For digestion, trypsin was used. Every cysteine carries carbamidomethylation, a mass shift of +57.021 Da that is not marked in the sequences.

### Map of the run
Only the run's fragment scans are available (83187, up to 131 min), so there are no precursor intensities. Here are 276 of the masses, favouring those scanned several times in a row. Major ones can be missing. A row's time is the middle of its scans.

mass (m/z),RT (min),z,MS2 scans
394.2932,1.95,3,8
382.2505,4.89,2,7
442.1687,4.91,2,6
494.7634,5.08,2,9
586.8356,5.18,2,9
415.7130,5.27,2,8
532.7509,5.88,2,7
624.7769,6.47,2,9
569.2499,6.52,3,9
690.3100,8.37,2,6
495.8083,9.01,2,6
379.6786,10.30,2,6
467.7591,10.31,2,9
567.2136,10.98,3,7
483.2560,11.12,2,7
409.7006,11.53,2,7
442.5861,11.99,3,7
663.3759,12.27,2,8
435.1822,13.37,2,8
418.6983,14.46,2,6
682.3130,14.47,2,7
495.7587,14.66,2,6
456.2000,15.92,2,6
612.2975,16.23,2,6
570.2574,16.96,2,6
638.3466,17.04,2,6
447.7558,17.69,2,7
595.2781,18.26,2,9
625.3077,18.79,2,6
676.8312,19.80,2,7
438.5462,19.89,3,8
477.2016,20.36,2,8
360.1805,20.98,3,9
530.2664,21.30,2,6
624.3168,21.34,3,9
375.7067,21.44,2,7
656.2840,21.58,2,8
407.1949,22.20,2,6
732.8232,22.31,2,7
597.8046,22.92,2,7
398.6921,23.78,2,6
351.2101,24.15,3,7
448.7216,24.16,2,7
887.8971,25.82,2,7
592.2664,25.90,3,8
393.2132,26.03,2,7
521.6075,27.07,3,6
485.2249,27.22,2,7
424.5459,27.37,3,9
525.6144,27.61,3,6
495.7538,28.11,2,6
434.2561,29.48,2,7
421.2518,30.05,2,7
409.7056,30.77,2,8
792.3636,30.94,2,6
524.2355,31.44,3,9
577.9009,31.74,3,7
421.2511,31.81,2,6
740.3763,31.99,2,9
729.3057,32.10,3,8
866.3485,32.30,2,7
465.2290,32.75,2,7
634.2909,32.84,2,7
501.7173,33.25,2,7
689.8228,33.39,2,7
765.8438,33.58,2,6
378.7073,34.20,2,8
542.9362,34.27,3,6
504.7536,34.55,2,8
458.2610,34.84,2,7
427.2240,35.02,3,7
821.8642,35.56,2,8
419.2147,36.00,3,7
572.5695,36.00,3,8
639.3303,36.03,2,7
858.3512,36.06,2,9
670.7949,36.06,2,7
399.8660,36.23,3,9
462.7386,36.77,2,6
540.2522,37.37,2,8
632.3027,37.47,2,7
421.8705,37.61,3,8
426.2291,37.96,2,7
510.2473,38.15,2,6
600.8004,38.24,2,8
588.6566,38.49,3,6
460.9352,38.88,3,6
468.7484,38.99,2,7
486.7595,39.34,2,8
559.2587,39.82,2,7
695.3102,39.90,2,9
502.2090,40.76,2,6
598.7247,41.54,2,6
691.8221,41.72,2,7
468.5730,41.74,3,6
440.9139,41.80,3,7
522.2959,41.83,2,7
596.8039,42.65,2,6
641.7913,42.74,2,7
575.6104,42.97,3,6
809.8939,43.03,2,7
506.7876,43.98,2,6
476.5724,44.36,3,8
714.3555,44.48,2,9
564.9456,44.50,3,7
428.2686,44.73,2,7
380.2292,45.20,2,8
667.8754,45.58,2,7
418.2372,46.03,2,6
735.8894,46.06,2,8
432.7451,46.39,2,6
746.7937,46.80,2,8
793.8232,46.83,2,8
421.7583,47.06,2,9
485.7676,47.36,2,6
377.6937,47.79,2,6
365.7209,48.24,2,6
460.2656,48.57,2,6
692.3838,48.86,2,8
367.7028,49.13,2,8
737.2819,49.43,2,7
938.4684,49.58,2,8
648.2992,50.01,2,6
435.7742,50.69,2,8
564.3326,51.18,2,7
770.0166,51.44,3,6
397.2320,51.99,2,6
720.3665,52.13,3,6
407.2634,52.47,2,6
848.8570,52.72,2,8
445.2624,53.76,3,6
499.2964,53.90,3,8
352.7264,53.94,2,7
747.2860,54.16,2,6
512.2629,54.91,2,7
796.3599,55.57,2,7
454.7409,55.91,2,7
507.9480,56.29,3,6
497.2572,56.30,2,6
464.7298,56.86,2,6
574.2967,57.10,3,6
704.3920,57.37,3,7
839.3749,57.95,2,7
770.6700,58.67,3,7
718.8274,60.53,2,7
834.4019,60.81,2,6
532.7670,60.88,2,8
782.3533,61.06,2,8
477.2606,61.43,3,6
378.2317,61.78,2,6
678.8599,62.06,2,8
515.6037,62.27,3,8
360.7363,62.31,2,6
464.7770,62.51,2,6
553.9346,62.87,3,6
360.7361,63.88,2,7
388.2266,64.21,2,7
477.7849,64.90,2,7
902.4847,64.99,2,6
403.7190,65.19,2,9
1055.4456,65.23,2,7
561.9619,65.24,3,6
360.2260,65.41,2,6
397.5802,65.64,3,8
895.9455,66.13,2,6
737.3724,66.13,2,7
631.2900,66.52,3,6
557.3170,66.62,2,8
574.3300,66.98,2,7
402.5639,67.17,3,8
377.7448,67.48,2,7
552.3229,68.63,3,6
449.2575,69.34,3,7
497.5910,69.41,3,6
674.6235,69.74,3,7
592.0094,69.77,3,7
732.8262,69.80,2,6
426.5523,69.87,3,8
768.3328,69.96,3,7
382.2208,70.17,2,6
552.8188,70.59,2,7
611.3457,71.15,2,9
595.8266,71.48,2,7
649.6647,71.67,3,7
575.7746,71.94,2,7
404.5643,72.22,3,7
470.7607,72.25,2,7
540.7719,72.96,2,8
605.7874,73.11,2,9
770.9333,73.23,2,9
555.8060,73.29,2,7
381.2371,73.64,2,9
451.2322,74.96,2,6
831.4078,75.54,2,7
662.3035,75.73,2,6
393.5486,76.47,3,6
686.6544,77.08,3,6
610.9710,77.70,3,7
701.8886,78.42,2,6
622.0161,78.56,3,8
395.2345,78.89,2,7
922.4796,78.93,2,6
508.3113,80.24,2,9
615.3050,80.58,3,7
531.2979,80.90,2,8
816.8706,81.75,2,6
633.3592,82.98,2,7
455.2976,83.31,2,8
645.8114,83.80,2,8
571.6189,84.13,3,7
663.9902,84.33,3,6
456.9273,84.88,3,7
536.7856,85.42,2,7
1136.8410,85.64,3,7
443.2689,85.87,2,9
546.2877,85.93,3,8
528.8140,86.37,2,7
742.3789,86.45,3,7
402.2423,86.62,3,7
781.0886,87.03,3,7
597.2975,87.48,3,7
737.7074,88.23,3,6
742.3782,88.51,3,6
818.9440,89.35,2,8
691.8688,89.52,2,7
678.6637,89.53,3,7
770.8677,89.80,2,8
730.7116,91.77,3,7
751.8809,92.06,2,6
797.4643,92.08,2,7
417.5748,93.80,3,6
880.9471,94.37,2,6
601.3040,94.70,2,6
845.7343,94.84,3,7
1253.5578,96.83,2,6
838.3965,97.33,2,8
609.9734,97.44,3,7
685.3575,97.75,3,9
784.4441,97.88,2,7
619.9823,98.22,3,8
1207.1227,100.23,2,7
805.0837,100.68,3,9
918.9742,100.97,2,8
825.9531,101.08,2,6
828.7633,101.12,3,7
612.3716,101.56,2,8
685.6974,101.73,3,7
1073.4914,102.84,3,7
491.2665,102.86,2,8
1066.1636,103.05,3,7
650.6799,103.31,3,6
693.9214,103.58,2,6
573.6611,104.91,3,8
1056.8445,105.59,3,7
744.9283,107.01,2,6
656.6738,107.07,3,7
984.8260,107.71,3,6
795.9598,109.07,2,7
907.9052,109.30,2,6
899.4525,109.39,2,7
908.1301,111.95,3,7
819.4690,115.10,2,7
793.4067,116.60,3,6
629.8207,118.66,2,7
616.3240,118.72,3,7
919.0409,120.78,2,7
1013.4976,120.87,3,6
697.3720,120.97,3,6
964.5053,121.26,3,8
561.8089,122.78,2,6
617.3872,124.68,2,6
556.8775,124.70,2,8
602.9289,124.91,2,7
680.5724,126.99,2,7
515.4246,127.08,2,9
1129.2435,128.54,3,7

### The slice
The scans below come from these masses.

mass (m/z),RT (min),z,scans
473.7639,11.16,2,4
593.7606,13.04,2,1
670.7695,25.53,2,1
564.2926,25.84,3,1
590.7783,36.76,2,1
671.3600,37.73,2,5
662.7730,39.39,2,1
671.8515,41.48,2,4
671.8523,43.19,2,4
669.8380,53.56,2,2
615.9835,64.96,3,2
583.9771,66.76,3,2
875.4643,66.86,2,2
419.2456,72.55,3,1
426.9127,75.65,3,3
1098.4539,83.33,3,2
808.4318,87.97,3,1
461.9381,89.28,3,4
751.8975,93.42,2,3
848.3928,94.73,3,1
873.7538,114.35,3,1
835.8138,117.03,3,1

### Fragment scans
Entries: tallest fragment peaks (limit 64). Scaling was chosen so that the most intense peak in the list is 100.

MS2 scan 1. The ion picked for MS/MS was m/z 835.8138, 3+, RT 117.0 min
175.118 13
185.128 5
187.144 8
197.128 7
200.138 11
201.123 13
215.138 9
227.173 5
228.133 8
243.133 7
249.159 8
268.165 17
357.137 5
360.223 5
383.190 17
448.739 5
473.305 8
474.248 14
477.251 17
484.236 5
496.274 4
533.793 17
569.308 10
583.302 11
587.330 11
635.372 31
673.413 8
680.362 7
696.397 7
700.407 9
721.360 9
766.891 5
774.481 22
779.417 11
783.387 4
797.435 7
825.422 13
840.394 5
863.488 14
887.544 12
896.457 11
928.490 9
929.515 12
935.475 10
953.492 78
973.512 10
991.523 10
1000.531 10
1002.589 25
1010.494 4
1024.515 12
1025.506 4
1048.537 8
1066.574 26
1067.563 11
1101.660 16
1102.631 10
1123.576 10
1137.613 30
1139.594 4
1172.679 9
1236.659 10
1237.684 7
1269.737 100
Explained peaks: y4 at 360.223, y5 +I at 473.305, y7 +TV at 673.413, y8 +T at 774.481, y9 +L at 887.544, y10 +D at 1002.589, y11 +V at 1101.660, y12 +A at 1172.679, y13 +P at 1269.737, y13^2 at 635.372, b5 at 484.236, b7 +LV at 696.397, b8 +E at 825.422, b9 +A at 896.457, b10 +G at 953.492, b11 +I at 1066.574, b12 +A at 1137.613, b13 +V at 1236.659, y2-H2O at 200.138, y2-NH3 at 201.123, b10-H2O at 935.475, a8 at 797.435, int IA at 185.128, int LT-CO at 187.144, int VP at 197.128, int LT at 215.138, int AVP at 268.165, int PAVD at 383.190, int PAVDL at 496.274
Call: LPSADLVEAGIAVPAVDLTTVIAAAK
Probability correct: 98%

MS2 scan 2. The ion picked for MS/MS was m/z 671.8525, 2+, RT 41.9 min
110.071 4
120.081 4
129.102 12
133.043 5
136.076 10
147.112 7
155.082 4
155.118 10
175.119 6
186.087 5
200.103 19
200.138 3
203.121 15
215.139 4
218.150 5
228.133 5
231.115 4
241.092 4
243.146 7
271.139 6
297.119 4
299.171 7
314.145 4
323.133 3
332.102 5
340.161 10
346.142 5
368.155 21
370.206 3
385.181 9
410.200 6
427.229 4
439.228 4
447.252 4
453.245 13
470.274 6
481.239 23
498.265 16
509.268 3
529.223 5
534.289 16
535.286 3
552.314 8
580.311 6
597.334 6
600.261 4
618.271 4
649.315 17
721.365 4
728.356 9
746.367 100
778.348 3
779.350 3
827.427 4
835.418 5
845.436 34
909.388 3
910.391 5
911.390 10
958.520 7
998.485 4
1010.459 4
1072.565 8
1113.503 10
Explained peaks: y1 +K at 147.112, y2 +A at 218.150, y5 +TGA at 447.252, y6 +S at 534.289, y7 +N[+0.9840] at 649.315, y8 +P at 746.367, y9 +V at 845.436, y10 +I at 958.520, y11 +N at 1072.565, b3 +AGA at 200.103, b4 +A at 271.139, b5 +N at 385.181, b6 +I at 498.265, b7 +V at 597.334, y1-H2O at 129.102, y2-H2O at 200.138, y8-H2O at 728.356, y9-H2O at 827.427, b5-NH3 at 368.155, b6-NH3 at 481.239, b7-NH3 at 580.311, a4 at 243.146, a6 at 470.274, int AN at 186.087, int NI at 228.133, int ANI at 299.171, int GAAN at 314.145, int AANI at 370.206, int PN[+0.9840]STGA at 529.223
Call: AGAANIVPN[+0.9840]STGAAK
Probability correct: 99%

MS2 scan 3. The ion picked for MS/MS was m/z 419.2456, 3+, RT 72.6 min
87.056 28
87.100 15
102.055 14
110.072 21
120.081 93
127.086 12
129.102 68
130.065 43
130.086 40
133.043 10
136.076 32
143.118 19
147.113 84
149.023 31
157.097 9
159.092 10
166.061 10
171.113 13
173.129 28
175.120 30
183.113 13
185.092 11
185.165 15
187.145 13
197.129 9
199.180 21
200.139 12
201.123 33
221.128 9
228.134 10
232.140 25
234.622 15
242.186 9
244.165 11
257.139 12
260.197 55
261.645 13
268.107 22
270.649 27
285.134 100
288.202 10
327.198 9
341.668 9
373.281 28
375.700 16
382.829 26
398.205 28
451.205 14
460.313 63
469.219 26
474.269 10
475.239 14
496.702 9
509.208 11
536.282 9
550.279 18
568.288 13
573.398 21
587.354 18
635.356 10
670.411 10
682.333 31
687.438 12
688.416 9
Explained peaks: none
Call: no peptide assigned

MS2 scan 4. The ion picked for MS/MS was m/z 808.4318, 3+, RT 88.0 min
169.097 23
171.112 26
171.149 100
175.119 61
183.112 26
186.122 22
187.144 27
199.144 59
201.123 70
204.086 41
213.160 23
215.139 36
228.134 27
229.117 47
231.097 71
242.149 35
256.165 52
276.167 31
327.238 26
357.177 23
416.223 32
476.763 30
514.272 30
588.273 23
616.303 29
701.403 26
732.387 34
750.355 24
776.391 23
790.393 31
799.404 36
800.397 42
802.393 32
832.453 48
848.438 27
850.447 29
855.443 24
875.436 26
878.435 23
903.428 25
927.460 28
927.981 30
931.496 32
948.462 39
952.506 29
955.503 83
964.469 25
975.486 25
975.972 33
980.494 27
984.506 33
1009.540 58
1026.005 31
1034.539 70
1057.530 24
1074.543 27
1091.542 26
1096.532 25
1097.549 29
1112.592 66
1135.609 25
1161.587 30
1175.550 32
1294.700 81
Explained peaks: y1 +R at 175.119, y2 +T at 276.167, y7 at 832.453, b2 +VE at 229.117, b4 +AG at 357.177, b19^2 at 1009.540, y15-NH3^2 at 850.447, a2 at 201.123
Call: VEAGVLHVSEEVEIVGIKEETR isolated at M+1
Probability correct: 70%

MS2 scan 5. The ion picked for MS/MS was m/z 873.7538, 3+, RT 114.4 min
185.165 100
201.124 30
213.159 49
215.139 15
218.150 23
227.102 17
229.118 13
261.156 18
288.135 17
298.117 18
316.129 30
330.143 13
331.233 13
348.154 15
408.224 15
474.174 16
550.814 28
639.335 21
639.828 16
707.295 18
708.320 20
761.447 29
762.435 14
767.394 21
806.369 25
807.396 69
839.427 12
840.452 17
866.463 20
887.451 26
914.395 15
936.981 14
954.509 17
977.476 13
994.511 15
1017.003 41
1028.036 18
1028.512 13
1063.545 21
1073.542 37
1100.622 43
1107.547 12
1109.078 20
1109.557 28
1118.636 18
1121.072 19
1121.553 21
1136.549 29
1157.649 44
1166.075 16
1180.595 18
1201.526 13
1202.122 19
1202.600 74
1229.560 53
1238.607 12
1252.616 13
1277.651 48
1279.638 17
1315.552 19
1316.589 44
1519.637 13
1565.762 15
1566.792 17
Explained peaks: none
Call: none found

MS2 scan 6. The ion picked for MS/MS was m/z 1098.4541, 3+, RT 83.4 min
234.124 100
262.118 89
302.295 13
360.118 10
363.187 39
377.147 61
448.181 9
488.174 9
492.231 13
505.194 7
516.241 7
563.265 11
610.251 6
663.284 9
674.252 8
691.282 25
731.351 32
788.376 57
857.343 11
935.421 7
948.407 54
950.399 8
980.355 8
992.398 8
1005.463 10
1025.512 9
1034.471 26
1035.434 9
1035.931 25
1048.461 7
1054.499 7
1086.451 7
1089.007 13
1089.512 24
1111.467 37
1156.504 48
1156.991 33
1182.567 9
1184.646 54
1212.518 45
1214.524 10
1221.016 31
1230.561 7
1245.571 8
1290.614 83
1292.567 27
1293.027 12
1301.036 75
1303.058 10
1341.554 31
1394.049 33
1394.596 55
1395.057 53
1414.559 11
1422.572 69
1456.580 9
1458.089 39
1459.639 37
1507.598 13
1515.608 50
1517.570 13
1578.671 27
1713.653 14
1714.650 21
Explained peaks: y3 +SEK at 363.187, y4 +E at 492.231, y5 +A at 563.265, y7 +PA at 731.351, y8 +G at 788.376, y9 +C at 948.407, y10 +Y at 1111.467, y11 +T at 1212.518, y12 +E at 1341.554, y13 +D at 1456.580, y15 +PC at 1713.653, y15^2 at 857.343, y17^2 +RN at 992.398, y18^2 +S at 1035.931, y21^2 +IGA at 1156.504, y22^2 +E at 1221.016, y23^2 +C at 1301.036, y24^2 +W at 1394.049, y25^2 +G at 1422.572, y26^2 +A at 1458.089, y27^2 +D at 1515.608, b2 +NF at 262.118, b3 +D at 377.147, b4 +A at 448.181, b5 +G at 505.194, b6 +W at 691.282, b8 +CE at 980.355, b14 at 1578.671, b3-NH3 at 360.118, b5-NH3 at 488.174, b6-NH3 at 674.252, a2 at 234.124, a6 at 663.284, y15+i at 1714.650
Call: NFDAGWCEIGASRNPCDETYCGPAAESEK isolated at M+2
Probability correct: 99%

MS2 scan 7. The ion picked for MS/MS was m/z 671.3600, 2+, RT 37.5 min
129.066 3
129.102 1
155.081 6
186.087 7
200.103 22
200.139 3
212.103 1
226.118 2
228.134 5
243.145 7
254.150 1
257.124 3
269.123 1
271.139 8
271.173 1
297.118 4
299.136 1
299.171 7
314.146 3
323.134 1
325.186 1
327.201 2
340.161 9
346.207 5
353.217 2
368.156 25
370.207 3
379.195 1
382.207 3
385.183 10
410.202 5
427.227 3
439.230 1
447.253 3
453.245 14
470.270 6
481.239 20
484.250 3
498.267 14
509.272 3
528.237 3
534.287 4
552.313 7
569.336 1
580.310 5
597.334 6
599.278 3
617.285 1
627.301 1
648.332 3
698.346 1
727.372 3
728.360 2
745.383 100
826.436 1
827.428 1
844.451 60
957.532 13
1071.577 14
Compared with scan 2, the neutral mass is about 0.98 Da lighter. Shared peaks include scan 2's b3, b4, b5, b6, b7, y5 and y6. Moved by the same mass: scan 2's y7 to 648.332, y8 to 745.383, y9 to 844.451, y10 to 957.532, y11 to 1071.577.
Explained peaks: y4 at 346.207, y5 +T at 447.253, y6 +S at 534.287, y7 +N at 648.332, y8 +P at 745.383, y9 +V at 844.451, y10 +I at 957.532, y11 +N at 1071.577, b2 +AG at 129.066, b3 +A at 200.103, b4 +A at 271.139, b5 +N at 385.183, b6 +I at 498.267, b7 +V at 597.334, y1-H2O at 129.102, y2-H2O at 200.139, y8-H2O at 727.372, y8-NH3 at 728.360, y9-H2O at 826.436, y9-NH3 at 827.428, y10-H2O^2 at 470.270, b5-NH3 at 368.156, b6-NH3 at 481.239, b7-NH3 at 580.310, a4 at 243.145, a7 at 569.336, int AN at 186.087, int PN at 212.103, int NI at 228.134, int AAN at 257.124, int PNS at 299.136, int ANI at 299.171, int GAAN at 314.146, int NIV at 327.201, int AANI at 370.207, int PNSTGA at 528.237
Call: AGAANIVPNSTGAAK
Probability correct: 99%

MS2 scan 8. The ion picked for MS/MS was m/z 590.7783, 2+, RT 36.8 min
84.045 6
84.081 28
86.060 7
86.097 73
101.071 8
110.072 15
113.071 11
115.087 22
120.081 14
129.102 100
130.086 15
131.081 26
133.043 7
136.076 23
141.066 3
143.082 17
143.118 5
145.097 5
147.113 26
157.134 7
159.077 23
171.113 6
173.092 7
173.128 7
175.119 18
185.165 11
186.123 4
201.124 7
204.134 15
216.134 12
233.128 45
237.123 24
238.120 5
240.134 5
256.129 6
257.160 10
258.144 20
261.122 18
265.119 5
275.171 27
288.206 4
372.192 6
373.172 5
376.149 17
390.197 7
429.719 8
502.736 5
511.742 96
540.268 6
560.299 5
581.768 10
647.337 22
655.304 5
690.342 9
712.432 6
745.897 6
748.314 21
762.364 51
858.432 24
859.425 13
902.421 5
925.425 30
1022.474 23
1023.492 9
Explained peaks: none
Call: unknown

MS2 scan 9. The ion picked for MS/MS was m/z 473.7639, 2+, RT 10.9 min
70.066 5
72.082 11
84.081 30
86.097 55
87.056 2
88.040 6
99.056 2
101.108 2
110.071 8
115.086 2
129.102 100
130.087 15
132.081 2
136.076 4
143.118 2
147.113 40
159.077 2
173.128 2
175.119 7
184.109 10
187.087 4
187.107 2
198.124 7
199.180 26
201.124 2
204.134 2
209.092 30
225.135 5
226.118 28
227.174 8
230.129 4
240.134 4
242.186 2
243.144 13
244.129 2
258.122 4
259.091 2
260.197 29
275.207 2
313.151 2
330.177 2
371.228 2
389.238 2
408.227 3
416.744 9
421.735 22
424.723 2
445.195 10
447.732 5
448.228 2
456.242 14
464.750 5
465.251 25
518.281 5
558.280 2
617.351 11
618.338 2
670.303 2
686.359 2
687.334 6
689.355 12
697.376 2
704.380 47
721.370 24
Explained peaks: y1 +K at 147.113, y2 +I at 260.197, y3 +E at 389.238, y4 +E at 518.281, y5 +V at 617.351, y6 +S at 704.380, y7^2 +K at 416.744, b2 +NK at 243.144, b3 +S at 330.177, b5 +VE at 558.280, b6 +E at 687.334, y1-H2O at 129.102, y1-NH3 at 130.087, y2-H2O at 242.186, y3-H2O at 371.228, y7-NH3^2 at 408.227, b2-H2O at 225.135, b2-NH3 at 226.118, b3-NH3 at 313.151, b6-NH3 at 670.303, a1 at 87.056, precursor-H2O^2 at 464.750, precursor-NH3^2 at 465.251, int SV at 187.107, int EE at 259.091, int SVEE at 445.195, immonium V at 72.082, immonium K-NH3 at 84.081, immonium L/I at 86.097, immonium K at 101.108
Call: NKSVEEIK
Probability correct: 99%

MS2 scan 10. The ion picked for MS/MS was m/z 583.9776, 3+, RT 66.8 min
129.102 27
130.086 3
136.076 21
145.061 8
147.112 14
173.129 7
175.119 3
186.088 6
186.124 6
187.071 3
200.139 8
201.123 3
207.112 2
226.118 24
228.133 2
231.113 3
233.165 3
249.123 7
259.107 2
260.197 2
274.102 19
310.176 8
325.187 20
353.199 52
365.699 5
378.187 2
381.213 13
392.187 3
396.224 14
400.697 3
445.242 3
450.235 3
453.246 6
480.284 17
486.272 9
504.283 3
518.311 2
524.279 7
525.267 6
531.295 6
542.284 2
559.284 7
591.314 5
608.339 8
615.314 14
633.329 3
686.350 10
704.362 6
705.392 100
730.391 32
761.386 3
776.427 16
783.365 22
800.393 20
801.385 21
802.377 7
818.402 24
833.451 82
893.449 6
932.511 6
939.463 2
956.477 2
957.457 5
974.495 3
Explained peaks: y1 +K at 147.112, y2 +Y at 310.176, y3 +A at 381.213, y4 +V at 480.284, y5 +Q at 608.339, y6 +P at 705.392, y6^2 at 353.199, y7 +A at 776.427, y8 +G at 833.451, y9 +V at 932.511, b4 at 504.283, b5 +E at 633.329, b6 +A at 704.362, b7 +N at 818.402, b9 +VG at 974.495, y1-H2O at 129.102, y1-NH3 at 130.086, y5-NH3 at 591.314, b2-H2O at 259.107, b4-H2O at 486.272, b5-H2O at 615.314, b6-H2O at 686.350, b7-H2O at 800.393, b7-NH3 at 801.385, b7-H2O^2 at 400.697, b8-H2O^2 at 450.235, b9-H2O at 956.477, b9-NH3 at 957.457, a2 at 249.123, int AN at 186.088, int QV-CO at 200.139, int PQ at 226.118, int QV at 228.133, int PQV at 325.187, int APQV at 396.224, int PQVAY at 559.284, immonium Y at 136.076
Call: EFKVEANVGAPQVAYK
Probability correct: 99%

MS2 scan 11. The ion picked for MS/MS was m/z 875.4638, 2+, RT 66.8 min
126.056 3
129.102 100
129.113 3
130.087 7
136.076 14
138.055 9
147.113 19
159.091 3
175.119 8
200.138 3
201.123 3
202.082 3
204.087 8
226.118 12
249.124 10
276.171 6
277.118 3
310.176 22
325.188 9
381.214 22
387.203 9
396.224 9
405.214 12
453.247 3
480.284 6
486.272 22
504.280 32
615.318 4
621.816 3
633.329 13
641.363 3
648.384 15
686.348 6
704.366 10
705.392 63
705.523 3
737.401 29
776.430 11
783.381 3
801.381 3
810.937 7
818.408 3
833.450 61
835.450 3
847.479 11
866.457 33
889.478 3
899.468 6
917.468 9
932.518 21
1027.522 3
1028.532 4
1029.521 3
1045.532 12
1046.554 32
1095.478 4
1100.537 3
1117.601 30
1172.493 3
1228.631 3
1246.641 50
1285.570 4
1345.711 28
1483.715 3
The same neutral mass as scan 10, in a different charge state and at about the same time. Shared peaks include scan 10's y1, y2, y3, y4, y6, y7, y8 and y9.
Explained peaks: y1 +K at 147.113, y2 +Y at 310.176, y3 +A at 381.214, y4 +V at 480.284, y6 +PQ at 705.392, y7 +A at 776.430, y8 +G at 833.450, y9 +V at 932.518, y10 +N at 1046.554, y11 +A at 1117.601, y12 +E at 1246.641, y13 +V at 1345.711, y14^2 +K at 737.401, y15^2 +F at 810.937, b2 +EF at 277.118, b3 +K at 405.214, b4 +V at 504.280, b5 +E at 633.329, b6 +A at 704.366, b7 +N at 818.408, b8 +V at 917.468, b10 +GA at 1045.532, y1-H2O at 129.102, y1-NH3 at 130.087, y12-H2O at 1228.631, b3-H2O at 387.203, b4-H2O at 486.272, b5-H2O at 615.318, b6-H2O at 686.348, b7-NH3 at 801.381, b8-H2O at 899.468, b10-H2O at 1027.522, a2 at 249.124, a8 at 889.478, precursor-H2O^2 at 866.457, int PQ at 226.118, int FK at 276.171, int PQV at 325.188, int APQV at 396.224, immonium Y at 136.076, b10-H2O+i at 1028.532
Call: EFKVEANVGAPQVAYK
Probability correct: 99%

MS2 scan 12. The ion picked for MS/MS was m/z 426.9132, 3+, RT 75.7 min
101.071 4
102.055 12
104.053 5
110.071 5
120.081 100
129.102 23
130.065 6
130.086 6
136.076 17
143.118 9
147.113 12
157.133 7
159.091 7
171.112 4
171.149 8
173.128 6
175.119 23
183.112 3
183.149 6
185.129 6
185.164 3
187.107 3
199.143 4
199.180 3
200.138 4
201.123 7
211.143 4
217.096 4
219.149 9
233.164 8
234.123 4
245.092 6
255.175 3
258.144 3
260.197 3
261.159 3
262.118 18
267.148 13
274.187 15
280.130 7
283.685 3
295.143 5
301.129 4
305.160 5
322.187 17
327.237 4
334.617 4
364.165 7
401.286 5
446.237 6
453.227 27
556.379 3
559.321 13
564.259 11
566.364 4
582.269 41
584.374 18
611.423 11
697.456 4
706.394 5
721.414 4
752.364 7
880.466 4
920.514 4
Explained peaks: y1 +R at 175.119, y2 +F at 322.187, y3 +M at 453.227, y4 +E at 582.269, y6 +GI at 752.364, b3 +KVV at 327.237, b6 +VTG at 584.374, b7 +I at 697.456, y2-NH3 at 305.160, y4-H2O at 564.259, b2-NH3 at 211.143, b5-H2O^2 at 255.175, b6-H2O at 566.364, b6-H2O^2 at 283.685, a6 at 556.379, int GI-CO at 143.118, int GI at 171.112, int VV-CO at 171.149, int VT-CO at 173.128, int VT-H2O at 183.112, int VV at 199.143, int VT at 201.123, int VTG at 258.144, immonium E at 102.055, immonium M at 104.053, immonium F at 120.081
Call: KVVVTGIEMFR
Probability correct: 99%

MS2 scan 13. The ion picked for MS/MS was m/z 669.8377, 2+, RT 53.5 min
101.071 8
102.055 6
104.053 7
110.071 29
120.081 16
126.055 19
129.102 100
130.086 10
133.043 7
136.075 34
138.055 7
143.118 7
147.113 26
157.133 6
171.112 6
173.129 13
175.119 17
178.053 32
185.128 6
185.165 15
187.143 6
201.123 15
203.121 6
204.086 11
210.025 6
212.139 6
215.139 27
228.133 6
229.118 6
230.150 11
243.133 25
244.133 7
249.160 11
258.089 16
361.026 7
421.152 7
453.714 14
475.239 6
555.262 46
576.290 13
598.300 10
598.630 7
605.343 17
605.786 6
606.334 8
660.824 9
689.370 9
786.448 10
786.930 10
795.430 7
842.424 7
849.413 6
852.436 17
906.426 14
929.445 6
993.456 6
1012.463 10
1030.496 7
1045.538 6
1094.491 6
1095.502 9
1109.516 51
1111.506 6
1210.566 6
Explained peaks: y1 +R at 175.119, y4 +GWG at 475.239, y5 +T at 576.290, y6 +I at 689.370, y7 +Y at 852.436, y8 +C at 1012.463, y9 +P at 1109.516, y9^2 at 555.262, y10 +T at 1210.566, y10^2 at 605.786, b2 +KT at 230.150, b2-H2O at 212.139, precursor-H2O^2 at 660.824, int PCY at 421.152, immonium C(cam) at 133.043, immonium Y at 136.075
Call: KTPCYITGWGR
Probability correct: 99%

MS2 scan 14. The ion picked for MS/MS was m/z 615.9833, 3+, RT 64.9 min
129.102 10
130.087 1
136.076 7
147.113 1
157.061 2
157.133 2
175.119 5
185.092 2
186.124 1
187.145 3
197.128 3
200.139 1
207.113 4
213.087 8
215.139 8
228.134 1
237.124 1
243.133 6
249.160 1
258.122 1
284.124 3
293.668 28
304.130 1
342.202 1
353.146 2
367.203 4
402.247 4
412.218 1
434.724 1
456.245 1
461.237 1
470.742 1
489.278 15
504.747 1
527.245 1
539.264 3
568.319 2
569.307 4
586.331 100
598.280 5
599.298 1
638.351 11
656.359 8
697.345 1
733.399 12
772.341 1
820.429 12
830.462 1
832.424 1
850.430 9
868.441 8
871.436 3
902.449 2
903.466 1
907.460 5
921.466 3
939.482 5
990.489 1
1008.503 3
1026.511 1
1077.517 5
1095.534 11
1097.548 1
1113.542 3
Explained peaks: y1 +R at 175.119, y4 +GGL at 402.247, y5 +S at 489.278, y6 +P at 586.331, y6^2 at 293.668, y7 +F at 733.399, y7^2 at 367.203, y8 +S at 820.429, y9 +S at 907.460, b2 +EL at 243.133, b3 +V at 342.202, b6 +KGE at 656.359, b8 +PD at 868.441, b8^2 at 434.724, b9 +A at 939.482, b10 +S at 1026.511, b11 +S at 1113.542, y6-H2O at 568.319, y6-NH3 at 569.307, b6-H2O at 638.351, b8-H2O at 850.430, b9-H2O at 921.466, b9-H2O^2 at 461.237, b10-H2O at 1008.503, b11-H2O at 1095.534, a2 at 215.139, int PS at 185.092, int KG at 186.124, int PD at 213.087, int GGL at 228.134, int GEP at 284.124, int KGEP at 412.218
Call: ELVKGEPDASSFPSGGLR
Probability correct: 99%

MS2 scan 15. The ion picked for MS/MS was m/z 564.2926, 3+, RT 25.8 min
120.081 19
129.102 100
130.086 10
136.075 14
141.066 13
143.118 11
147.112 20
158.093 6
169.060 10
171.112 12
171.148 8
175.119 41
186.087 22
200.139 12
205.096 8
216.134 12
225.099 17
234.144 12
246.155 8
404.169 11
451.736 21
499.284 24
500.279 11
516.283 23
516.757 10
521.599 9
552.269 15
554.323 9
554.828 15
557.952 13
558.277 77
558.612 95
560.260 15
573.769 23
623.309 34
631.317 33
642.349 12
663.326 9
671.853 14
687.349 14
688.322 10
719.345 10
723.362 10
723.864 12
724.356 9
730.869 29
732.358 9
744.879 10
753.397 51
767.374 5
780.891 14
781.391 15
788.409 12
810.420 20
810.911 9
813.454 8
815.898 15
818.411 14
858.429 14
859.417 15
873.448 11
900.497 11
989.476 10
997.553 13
Explained peaks: y1 +R at 175.119, y4 +NNL at 516.283, y5 +D at 631.317, y7 +NK at 873.448, y11^2 at 671.853, y12^2 +Y at 753.397, y13^2 +N at 810.420, b2 +AN at 186.087, b6 at 719.345, b7 +V at 818.411, y12-NH3^2 at 744.879, b2-NH3 at 169.060, a2 at 158.093, precursor-NH3^3 at 558.612, immonium Y at 136.075
Call: ANYDRVVNKDNNLR
Probability correct: 99%

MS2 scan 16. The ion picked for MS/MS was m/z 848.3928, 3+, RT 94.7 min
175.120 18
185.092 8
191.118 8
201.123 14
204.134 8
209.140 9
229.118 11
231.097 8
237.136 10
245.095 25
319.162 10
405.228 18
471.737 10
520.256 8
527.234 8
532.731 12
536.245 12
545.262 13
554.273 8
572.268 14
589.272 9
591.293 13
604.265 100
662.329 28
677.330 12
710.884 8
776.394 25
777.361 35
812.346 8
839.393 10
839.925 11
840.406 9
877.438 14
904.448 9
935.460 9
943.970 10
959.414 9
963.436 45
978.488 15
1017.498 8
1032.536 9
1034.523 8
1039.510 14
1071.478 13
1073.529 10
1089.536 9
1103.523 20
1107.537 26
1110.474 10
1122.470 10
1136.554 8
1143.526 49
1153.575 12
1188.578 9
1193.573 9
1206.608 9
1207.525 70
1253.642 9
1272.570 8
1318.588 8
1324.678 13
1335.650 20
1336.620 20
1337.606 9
Explained peaks: y1 +R at 175.120, y10 at 1136.554, y11 +G at 1193.573, b8 at 959.414, b9 +Y at 1122.470, b5-H2O at 520.256, b7-H2O at 812.346
Call: TLEGHEYEYVEGADDDLIVGYR
Probability correct: 60%

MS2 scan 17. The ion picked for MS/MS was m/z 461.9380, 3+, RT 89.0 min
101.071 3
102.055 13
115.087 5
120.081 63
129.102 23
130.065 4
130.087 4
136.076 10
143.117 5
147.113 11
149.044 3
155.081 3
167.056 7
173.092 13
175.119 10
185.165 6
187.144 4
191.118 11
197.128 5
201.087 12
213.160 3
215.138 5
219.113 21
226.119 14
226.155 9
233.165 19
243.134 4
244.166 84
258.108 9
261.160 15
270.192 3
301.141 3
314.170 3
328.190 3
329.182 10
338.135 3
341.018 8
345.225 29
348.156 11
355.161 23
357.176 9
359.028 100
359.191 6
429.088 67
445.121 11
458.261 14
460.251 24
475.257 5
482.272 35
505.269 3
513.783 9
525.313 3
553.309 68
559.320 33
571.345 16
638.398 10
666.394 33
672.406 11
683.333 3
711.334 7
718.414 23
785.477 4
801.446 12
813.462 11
Explained peaks: y1 +K at 147.113, y2 +P at 244.166, y3 +D at 359.191, y4 +V at 458.261, y5 +I at 571.345, y6 +F at 718.414, b2 +RL at 270.192, b4 +PD at 482.272, b5 +A at 553.309, b6 +I at 666.394, b7 +F at 813.462, y1-H2O at 129.102, y1-NH3 at 130.087, y2-H2O at 226.155, b3-H2O^2 at 175.119, a5 at 525.313, a6 at 638.398, int FIVD at 475.257, immonium F at 120.081
Call: RLPDAIFIVDPK
Probability correct: 50%
Other contenders: RIPDAIFIVDPK, probability 50%
I/L variants: identical fragment masses.

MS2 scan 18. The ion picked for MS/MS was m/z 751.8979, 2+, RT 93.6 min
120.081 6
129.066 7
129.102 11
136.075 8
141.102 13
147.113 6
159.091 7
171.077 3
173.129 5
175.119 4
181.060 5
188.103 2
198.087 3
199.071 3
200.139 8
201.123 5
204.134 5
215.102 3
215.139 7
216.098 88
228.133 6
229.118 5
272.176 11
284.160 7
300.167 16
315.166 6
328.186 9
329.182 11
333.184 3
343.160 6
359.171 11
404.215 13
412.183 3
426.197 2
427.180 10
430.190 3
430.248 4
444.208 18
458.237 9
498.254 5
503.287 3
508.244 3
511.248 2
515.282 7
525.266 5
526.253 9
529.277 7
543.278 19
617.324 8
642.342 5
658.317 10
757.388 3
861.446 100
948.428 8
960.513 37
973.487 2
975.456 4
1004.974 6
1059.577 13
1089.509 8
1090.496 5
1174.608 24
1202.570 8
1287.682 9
Explained peaks: y1 +K at 147.113, y2 +G at 204.134, y4 +AE at 404.215, y5 +V at 503.287, y6 +N at 617.324, y8 +PF at 861.446, y9 +V at 960.513, y10 +V at 1059.577, y11 +D at 1174.608, y12 +I at 1287.682, b2 +TN at 216.098, b3 +I at 329.182, b4 +D at 444.208, b5 +V at 543.278, b6 +V at 642.342, y1-H2O at 129.102, y3-H2O at 315.166, b2-H2O at 198.087, b2-NH3 at 199.071, b4-H2O at 426.197, b4-NH3 at 427.180, b5-H2O at 525.266, b5-NH3 at 526.253, a2 at 188.103, a5 at 515.282, int NI-CO at 200.139, int ID-CO at 201.123, int DV at 215.102, int NI at 228.133, int ID at 229.118, int IDV at 328.186, int NID at 343.160, int PFN at 359.171, int VPFN at 458.237, int PFNVA at 529.277, int PFNVAE at 658.317, immonium F at 120.081
Call: TNIDVVPFNVAEGK
Probability correct: 99%

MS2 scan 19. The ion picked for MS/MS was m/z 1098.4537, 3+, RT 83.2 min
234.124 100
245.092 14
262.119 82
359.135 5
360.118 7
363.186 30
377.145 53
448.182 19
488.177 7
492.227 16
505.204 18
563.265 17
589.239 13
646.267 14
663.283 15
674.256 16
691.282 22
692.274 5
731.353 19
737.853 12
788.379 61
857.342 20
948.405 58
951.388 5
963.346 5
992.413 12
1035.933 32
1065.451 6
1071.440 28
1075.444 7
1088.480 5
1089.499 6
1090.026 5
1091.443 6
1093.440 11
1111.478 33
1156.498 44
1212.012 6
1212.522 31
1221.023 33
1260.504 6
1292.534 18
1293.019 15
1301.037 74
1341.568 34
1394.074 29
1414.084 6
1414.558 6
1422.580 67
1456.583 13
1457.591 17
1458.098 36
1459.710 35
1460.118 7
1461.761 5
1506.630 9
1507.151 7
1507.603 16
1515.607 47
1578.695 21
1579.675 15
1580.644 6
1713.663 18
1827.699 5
Explained peaks: y3 +SEK at 363.186, y4 +E at 492.227, y5 +A at 563.265, y7 +PA at 731.353, y8 +G at 788.379, y9 +C at 948.405, y10 +Y at 1111.478, y11 +T at 1212.522, y12 +E at 1341.568, y13 +D at 1456.583, y15 +PC at 1713.663, y15^2 at 857.342, y16 +N at 1827.699, y17^2 +R at 992.413, y18^2 +S at 1035.933, y19^2 +A at 1071.440, y21^2 +IG at 1156.498, y22^2 +E at 1221.023, y23^2 +C at 1301.037, y24^2 +W at 1394.074, y25^2 +G at 1422.580, y26^2 +A at 1458.098, y27^2 +D at 1515.607, b2 +NF at 262.119, b3 +D at 377.145, b4 +A at 448.182, b5 +G at 505.204, b6 +W at 691.282, b9 +CEI at 1093.440, b14 at 1578.695, y20-NH3^2 at 1091.443, y22-H2O^2 at 1212.012, y23-NH3^2 at 1292.534, y25-NH3^2 at 1414.084, y27-H2O^2 at 1506.630, y28-NH3^2 at 1580.644, b2-NH3 at 245.092, b3-H2O at 359.135, b3-NH3 at 360.118, b5-NH3 at 488.177, b6-NH3 at 674.256, b8-NH3 at 963.346, b9-H2O at 1075.444, a2 at 234.124, a6 at 663.283, a9 at 1065.451, int WCEI at 589.239, y13+i at 1457.591
Call: NFDAGWCEIGASRNPCDETYCGPAAESEK isolated at M+2
Probability correct: 99%

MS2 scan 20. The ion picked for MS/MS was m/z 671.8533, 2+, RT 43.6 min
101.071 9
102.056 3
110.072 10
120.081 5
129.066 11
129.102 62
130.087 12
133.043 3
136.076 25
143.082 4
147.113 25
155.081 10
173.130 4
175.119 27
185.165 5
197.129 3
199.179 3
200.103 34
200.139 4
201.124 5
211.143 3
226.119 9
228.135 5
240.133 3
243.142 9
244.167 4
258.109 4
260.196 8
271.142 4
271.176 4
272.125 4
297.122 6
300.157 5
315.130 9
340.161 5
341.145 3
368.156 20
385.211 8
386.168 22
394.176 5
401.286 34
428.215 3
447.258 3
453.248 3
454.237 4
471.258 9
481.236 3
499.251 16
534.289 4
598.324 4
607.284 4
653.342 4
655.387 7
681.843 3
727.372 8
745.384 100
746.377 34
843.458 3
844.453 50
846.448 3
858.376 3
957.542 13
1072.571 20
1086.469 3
Same precursor as scan 2, but 2 min later. A modification may sit on another residue here, which would move the fragments between the two sites. Shared peaks include scan 2's b3, b4, y1, y5, y6 and y11.
Explained peaks: y1 +K at 147.113, y5 at 447.258, y6 +S at 534.289, y8 +PN at 745.384, y9 +V at 844.453, y10 +I at 957.542, y11 +N[+0.9840] at 1072.571, b2 +AG at 129.066, b3 +A at 200.103, b4 +A at 271.142, b5 +N[+0.9840] at 386.168, b6 +I at 499.251, b7 +V at 598.324, y1-H2O at 129.102, y1-NH3 at 130.087, y2-H2O at 200.139, y2-NH3 at 201.124, y3-H2O at 271.176, y8-H2O at 727.372, b5-H2O at 368.156, b6-H2O at 481.236, a2 at 101.071, a6 at 471.258, int AA at 143.082, int VP at 197.129, int AAN[+0.9840] at 258.109, int AN[+0.9840]I at 300.157, int GAAN[+0.9840] at 315.130
Call: AGAAN[+0.9840]IVPNSTGAAK
Probability correct: 99%

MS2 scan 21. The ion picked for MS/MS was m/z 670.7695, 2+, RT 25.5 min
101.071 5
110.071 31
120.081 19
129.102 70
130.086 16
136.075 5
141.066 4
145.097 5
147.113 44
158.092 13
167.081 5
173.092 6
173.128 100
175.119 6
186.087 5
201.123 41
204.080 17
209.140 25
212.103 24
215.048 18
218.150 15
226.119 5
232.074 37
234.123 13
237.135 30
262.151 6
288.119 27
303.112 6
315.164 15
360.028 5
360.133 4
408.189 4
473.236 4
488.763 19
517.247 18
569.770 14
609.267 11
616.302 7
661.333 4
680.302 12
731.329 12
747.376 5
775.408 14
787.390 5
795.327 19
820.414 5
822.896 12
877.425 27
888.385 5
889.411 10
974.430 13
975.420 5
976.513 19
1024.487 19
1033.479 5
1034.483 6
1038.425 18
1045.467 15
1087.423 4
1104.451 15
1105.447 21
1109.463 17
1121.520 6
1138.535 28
Explained peaks: y1 +K at 147.113, y3 +NM[+15.9949] at 408.189, y5 +SN at 609.267, y6 +A at 680.302, y7 +D at 795.327, y9 +GW at 1038.425, y10 +A at 1109.463, b2 +AC at 232.074, b3 +A at 303.112, b4 +G at 360.133, y1-H2O at 129.102, y1-NH3 at 130.086, y6-CH4SO at 616.302, y7-CH4SO at 731.329, y9-CH4SO at 974.430, y10-CH4SO at 1045.467, a2 at 204.080
Call: ACAGWDASNNM[+15.9949]K
Probability correct: 99%

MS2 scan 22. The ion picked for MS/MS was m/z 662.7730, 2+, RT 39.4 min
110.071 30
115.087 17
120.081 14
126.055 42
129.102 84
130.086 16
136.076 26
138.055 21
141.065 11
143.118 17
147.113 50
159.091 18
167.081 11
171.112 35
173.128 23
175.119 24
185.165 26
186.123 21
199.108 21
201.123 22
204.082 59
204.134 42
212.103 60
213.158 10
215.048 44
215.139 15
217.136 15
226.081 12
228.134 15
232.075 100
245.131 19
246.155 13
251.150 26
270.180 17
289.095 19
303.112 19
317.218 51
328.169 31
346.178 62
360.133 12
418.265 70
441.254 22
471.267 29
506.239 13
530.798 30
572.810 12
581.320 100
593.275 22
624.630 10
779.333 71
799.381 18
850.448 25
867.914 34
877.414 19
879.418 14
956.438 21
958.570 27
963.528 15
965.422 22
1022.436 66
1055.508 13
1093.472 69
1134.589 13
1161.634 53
Relative to scan 21, this peptide measures about 15.99 Da lighter. Recurring here: that scan's b2, b3, b4 and y1. Moved by the same mass: that scan's y5 to 593.275, y7 to 779.333, y9 to 1022.436, y10 to 1093.472.
Explained peaks: y1 +K at 147.113, y4 +NNM at 506.239, y5 +S at 593.275, y7 +DA at 779.333, y8 +W at 965.422, y9 +G at 1022.436, y10 +A at 1093.472, b2 +AC at 232.075, b3 +A at 303.112, b4 +G at 360.133, y1-H2O at 129.102, y1-NH3 at 130.086, a2 at 204.082, int CAG at 289.095, immonium W at 159.091
Call: ACAGWDASNNMK
Probability correct: 99%

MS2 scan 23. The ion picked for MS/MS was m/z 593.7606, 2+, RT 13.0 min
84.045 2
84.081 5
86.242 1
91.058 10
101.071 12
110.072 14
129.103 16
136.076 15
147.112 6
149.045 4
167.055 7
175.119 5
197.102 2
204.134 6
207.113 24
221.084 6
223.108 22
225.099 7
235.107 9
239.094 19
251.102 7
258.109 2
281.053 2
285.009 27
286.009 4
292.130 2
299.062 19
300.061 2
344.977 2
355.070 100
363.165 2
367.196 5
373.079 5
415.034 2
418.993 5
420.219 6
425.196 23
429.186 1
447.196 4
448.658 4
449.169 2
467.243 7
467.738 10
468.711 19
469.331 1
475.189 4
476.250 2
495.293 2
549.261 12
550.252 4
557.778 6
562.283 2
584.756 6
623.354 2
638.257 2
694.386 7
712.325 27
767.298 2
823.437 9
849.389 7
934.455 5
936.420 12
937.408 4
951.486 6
Explained peaks: y1 +R at 175.119, y4 +TGS at 420.219, y5 +E at 549.261, y6 +Y at 712.325, y7 +H at 849.389, y7^2 at 425.196, y8 +S at 936.420, y8^2 at 468.711, b2 +SY at 251.102, b4 +SH at 475.189, b5 +Y at 638.257, b6 +E at 767.298, a2 at 223.108, a4 at 447.196, precursor-H2O^2 at 584.756, immonium E-H2O at 84.045, immonium H at 110.072, immonium Y at 136.076
Call: SYSHYETGSR
Probability correct: 99%

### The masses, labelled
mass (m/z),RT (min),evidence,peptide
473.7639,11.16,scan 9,NKSVEEIK
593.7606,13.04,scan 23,SYSHYETGSR
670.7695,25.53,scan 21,ACAGWDASNNM[+15.9949]K
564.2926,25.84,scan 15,ANYDRVVNKDNNLR
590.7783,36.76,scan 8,unknown
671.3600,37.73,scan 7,AGAANIVPNSTGAAK
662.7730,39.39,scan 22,ACAGWDASNNMK
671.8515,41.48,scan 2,AGAANIVPN[+0.9840]STGAAK
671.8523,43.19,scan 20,AGAAN[+0.9840]IVPNSTGAAK
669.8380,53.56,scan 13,KTPCYITGWGR
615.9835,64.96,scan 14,ELVKGEPDASSFPSGGLR
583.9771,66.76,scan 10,EFKVEANVGAPQVAYK
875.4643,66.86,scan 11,EFKVEANVGAPQVAYK
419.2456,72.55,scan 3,unknown
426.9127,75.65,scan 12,KVVVTGIEMFR
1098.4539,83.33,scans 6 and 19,NFDAGWCEIGASRNPCDETYCGPAAESEK isolated at M+2
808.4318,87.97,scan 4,VEAGVLHVSEEVEIVGIKEETR isolated at M+1 (uncertain)
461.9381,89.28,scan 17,RLPDAIFIVDPK (I or L uncertain)
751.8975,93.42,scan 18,TNIDVVPFNVAEGK
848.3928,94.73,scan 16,TLEGHEYEYVEGADDDLIVGYR (uncertain)
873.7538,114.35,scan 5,unknown
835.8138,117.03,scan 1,LPSADLVEAGIAVPAVDLTTVIAAAK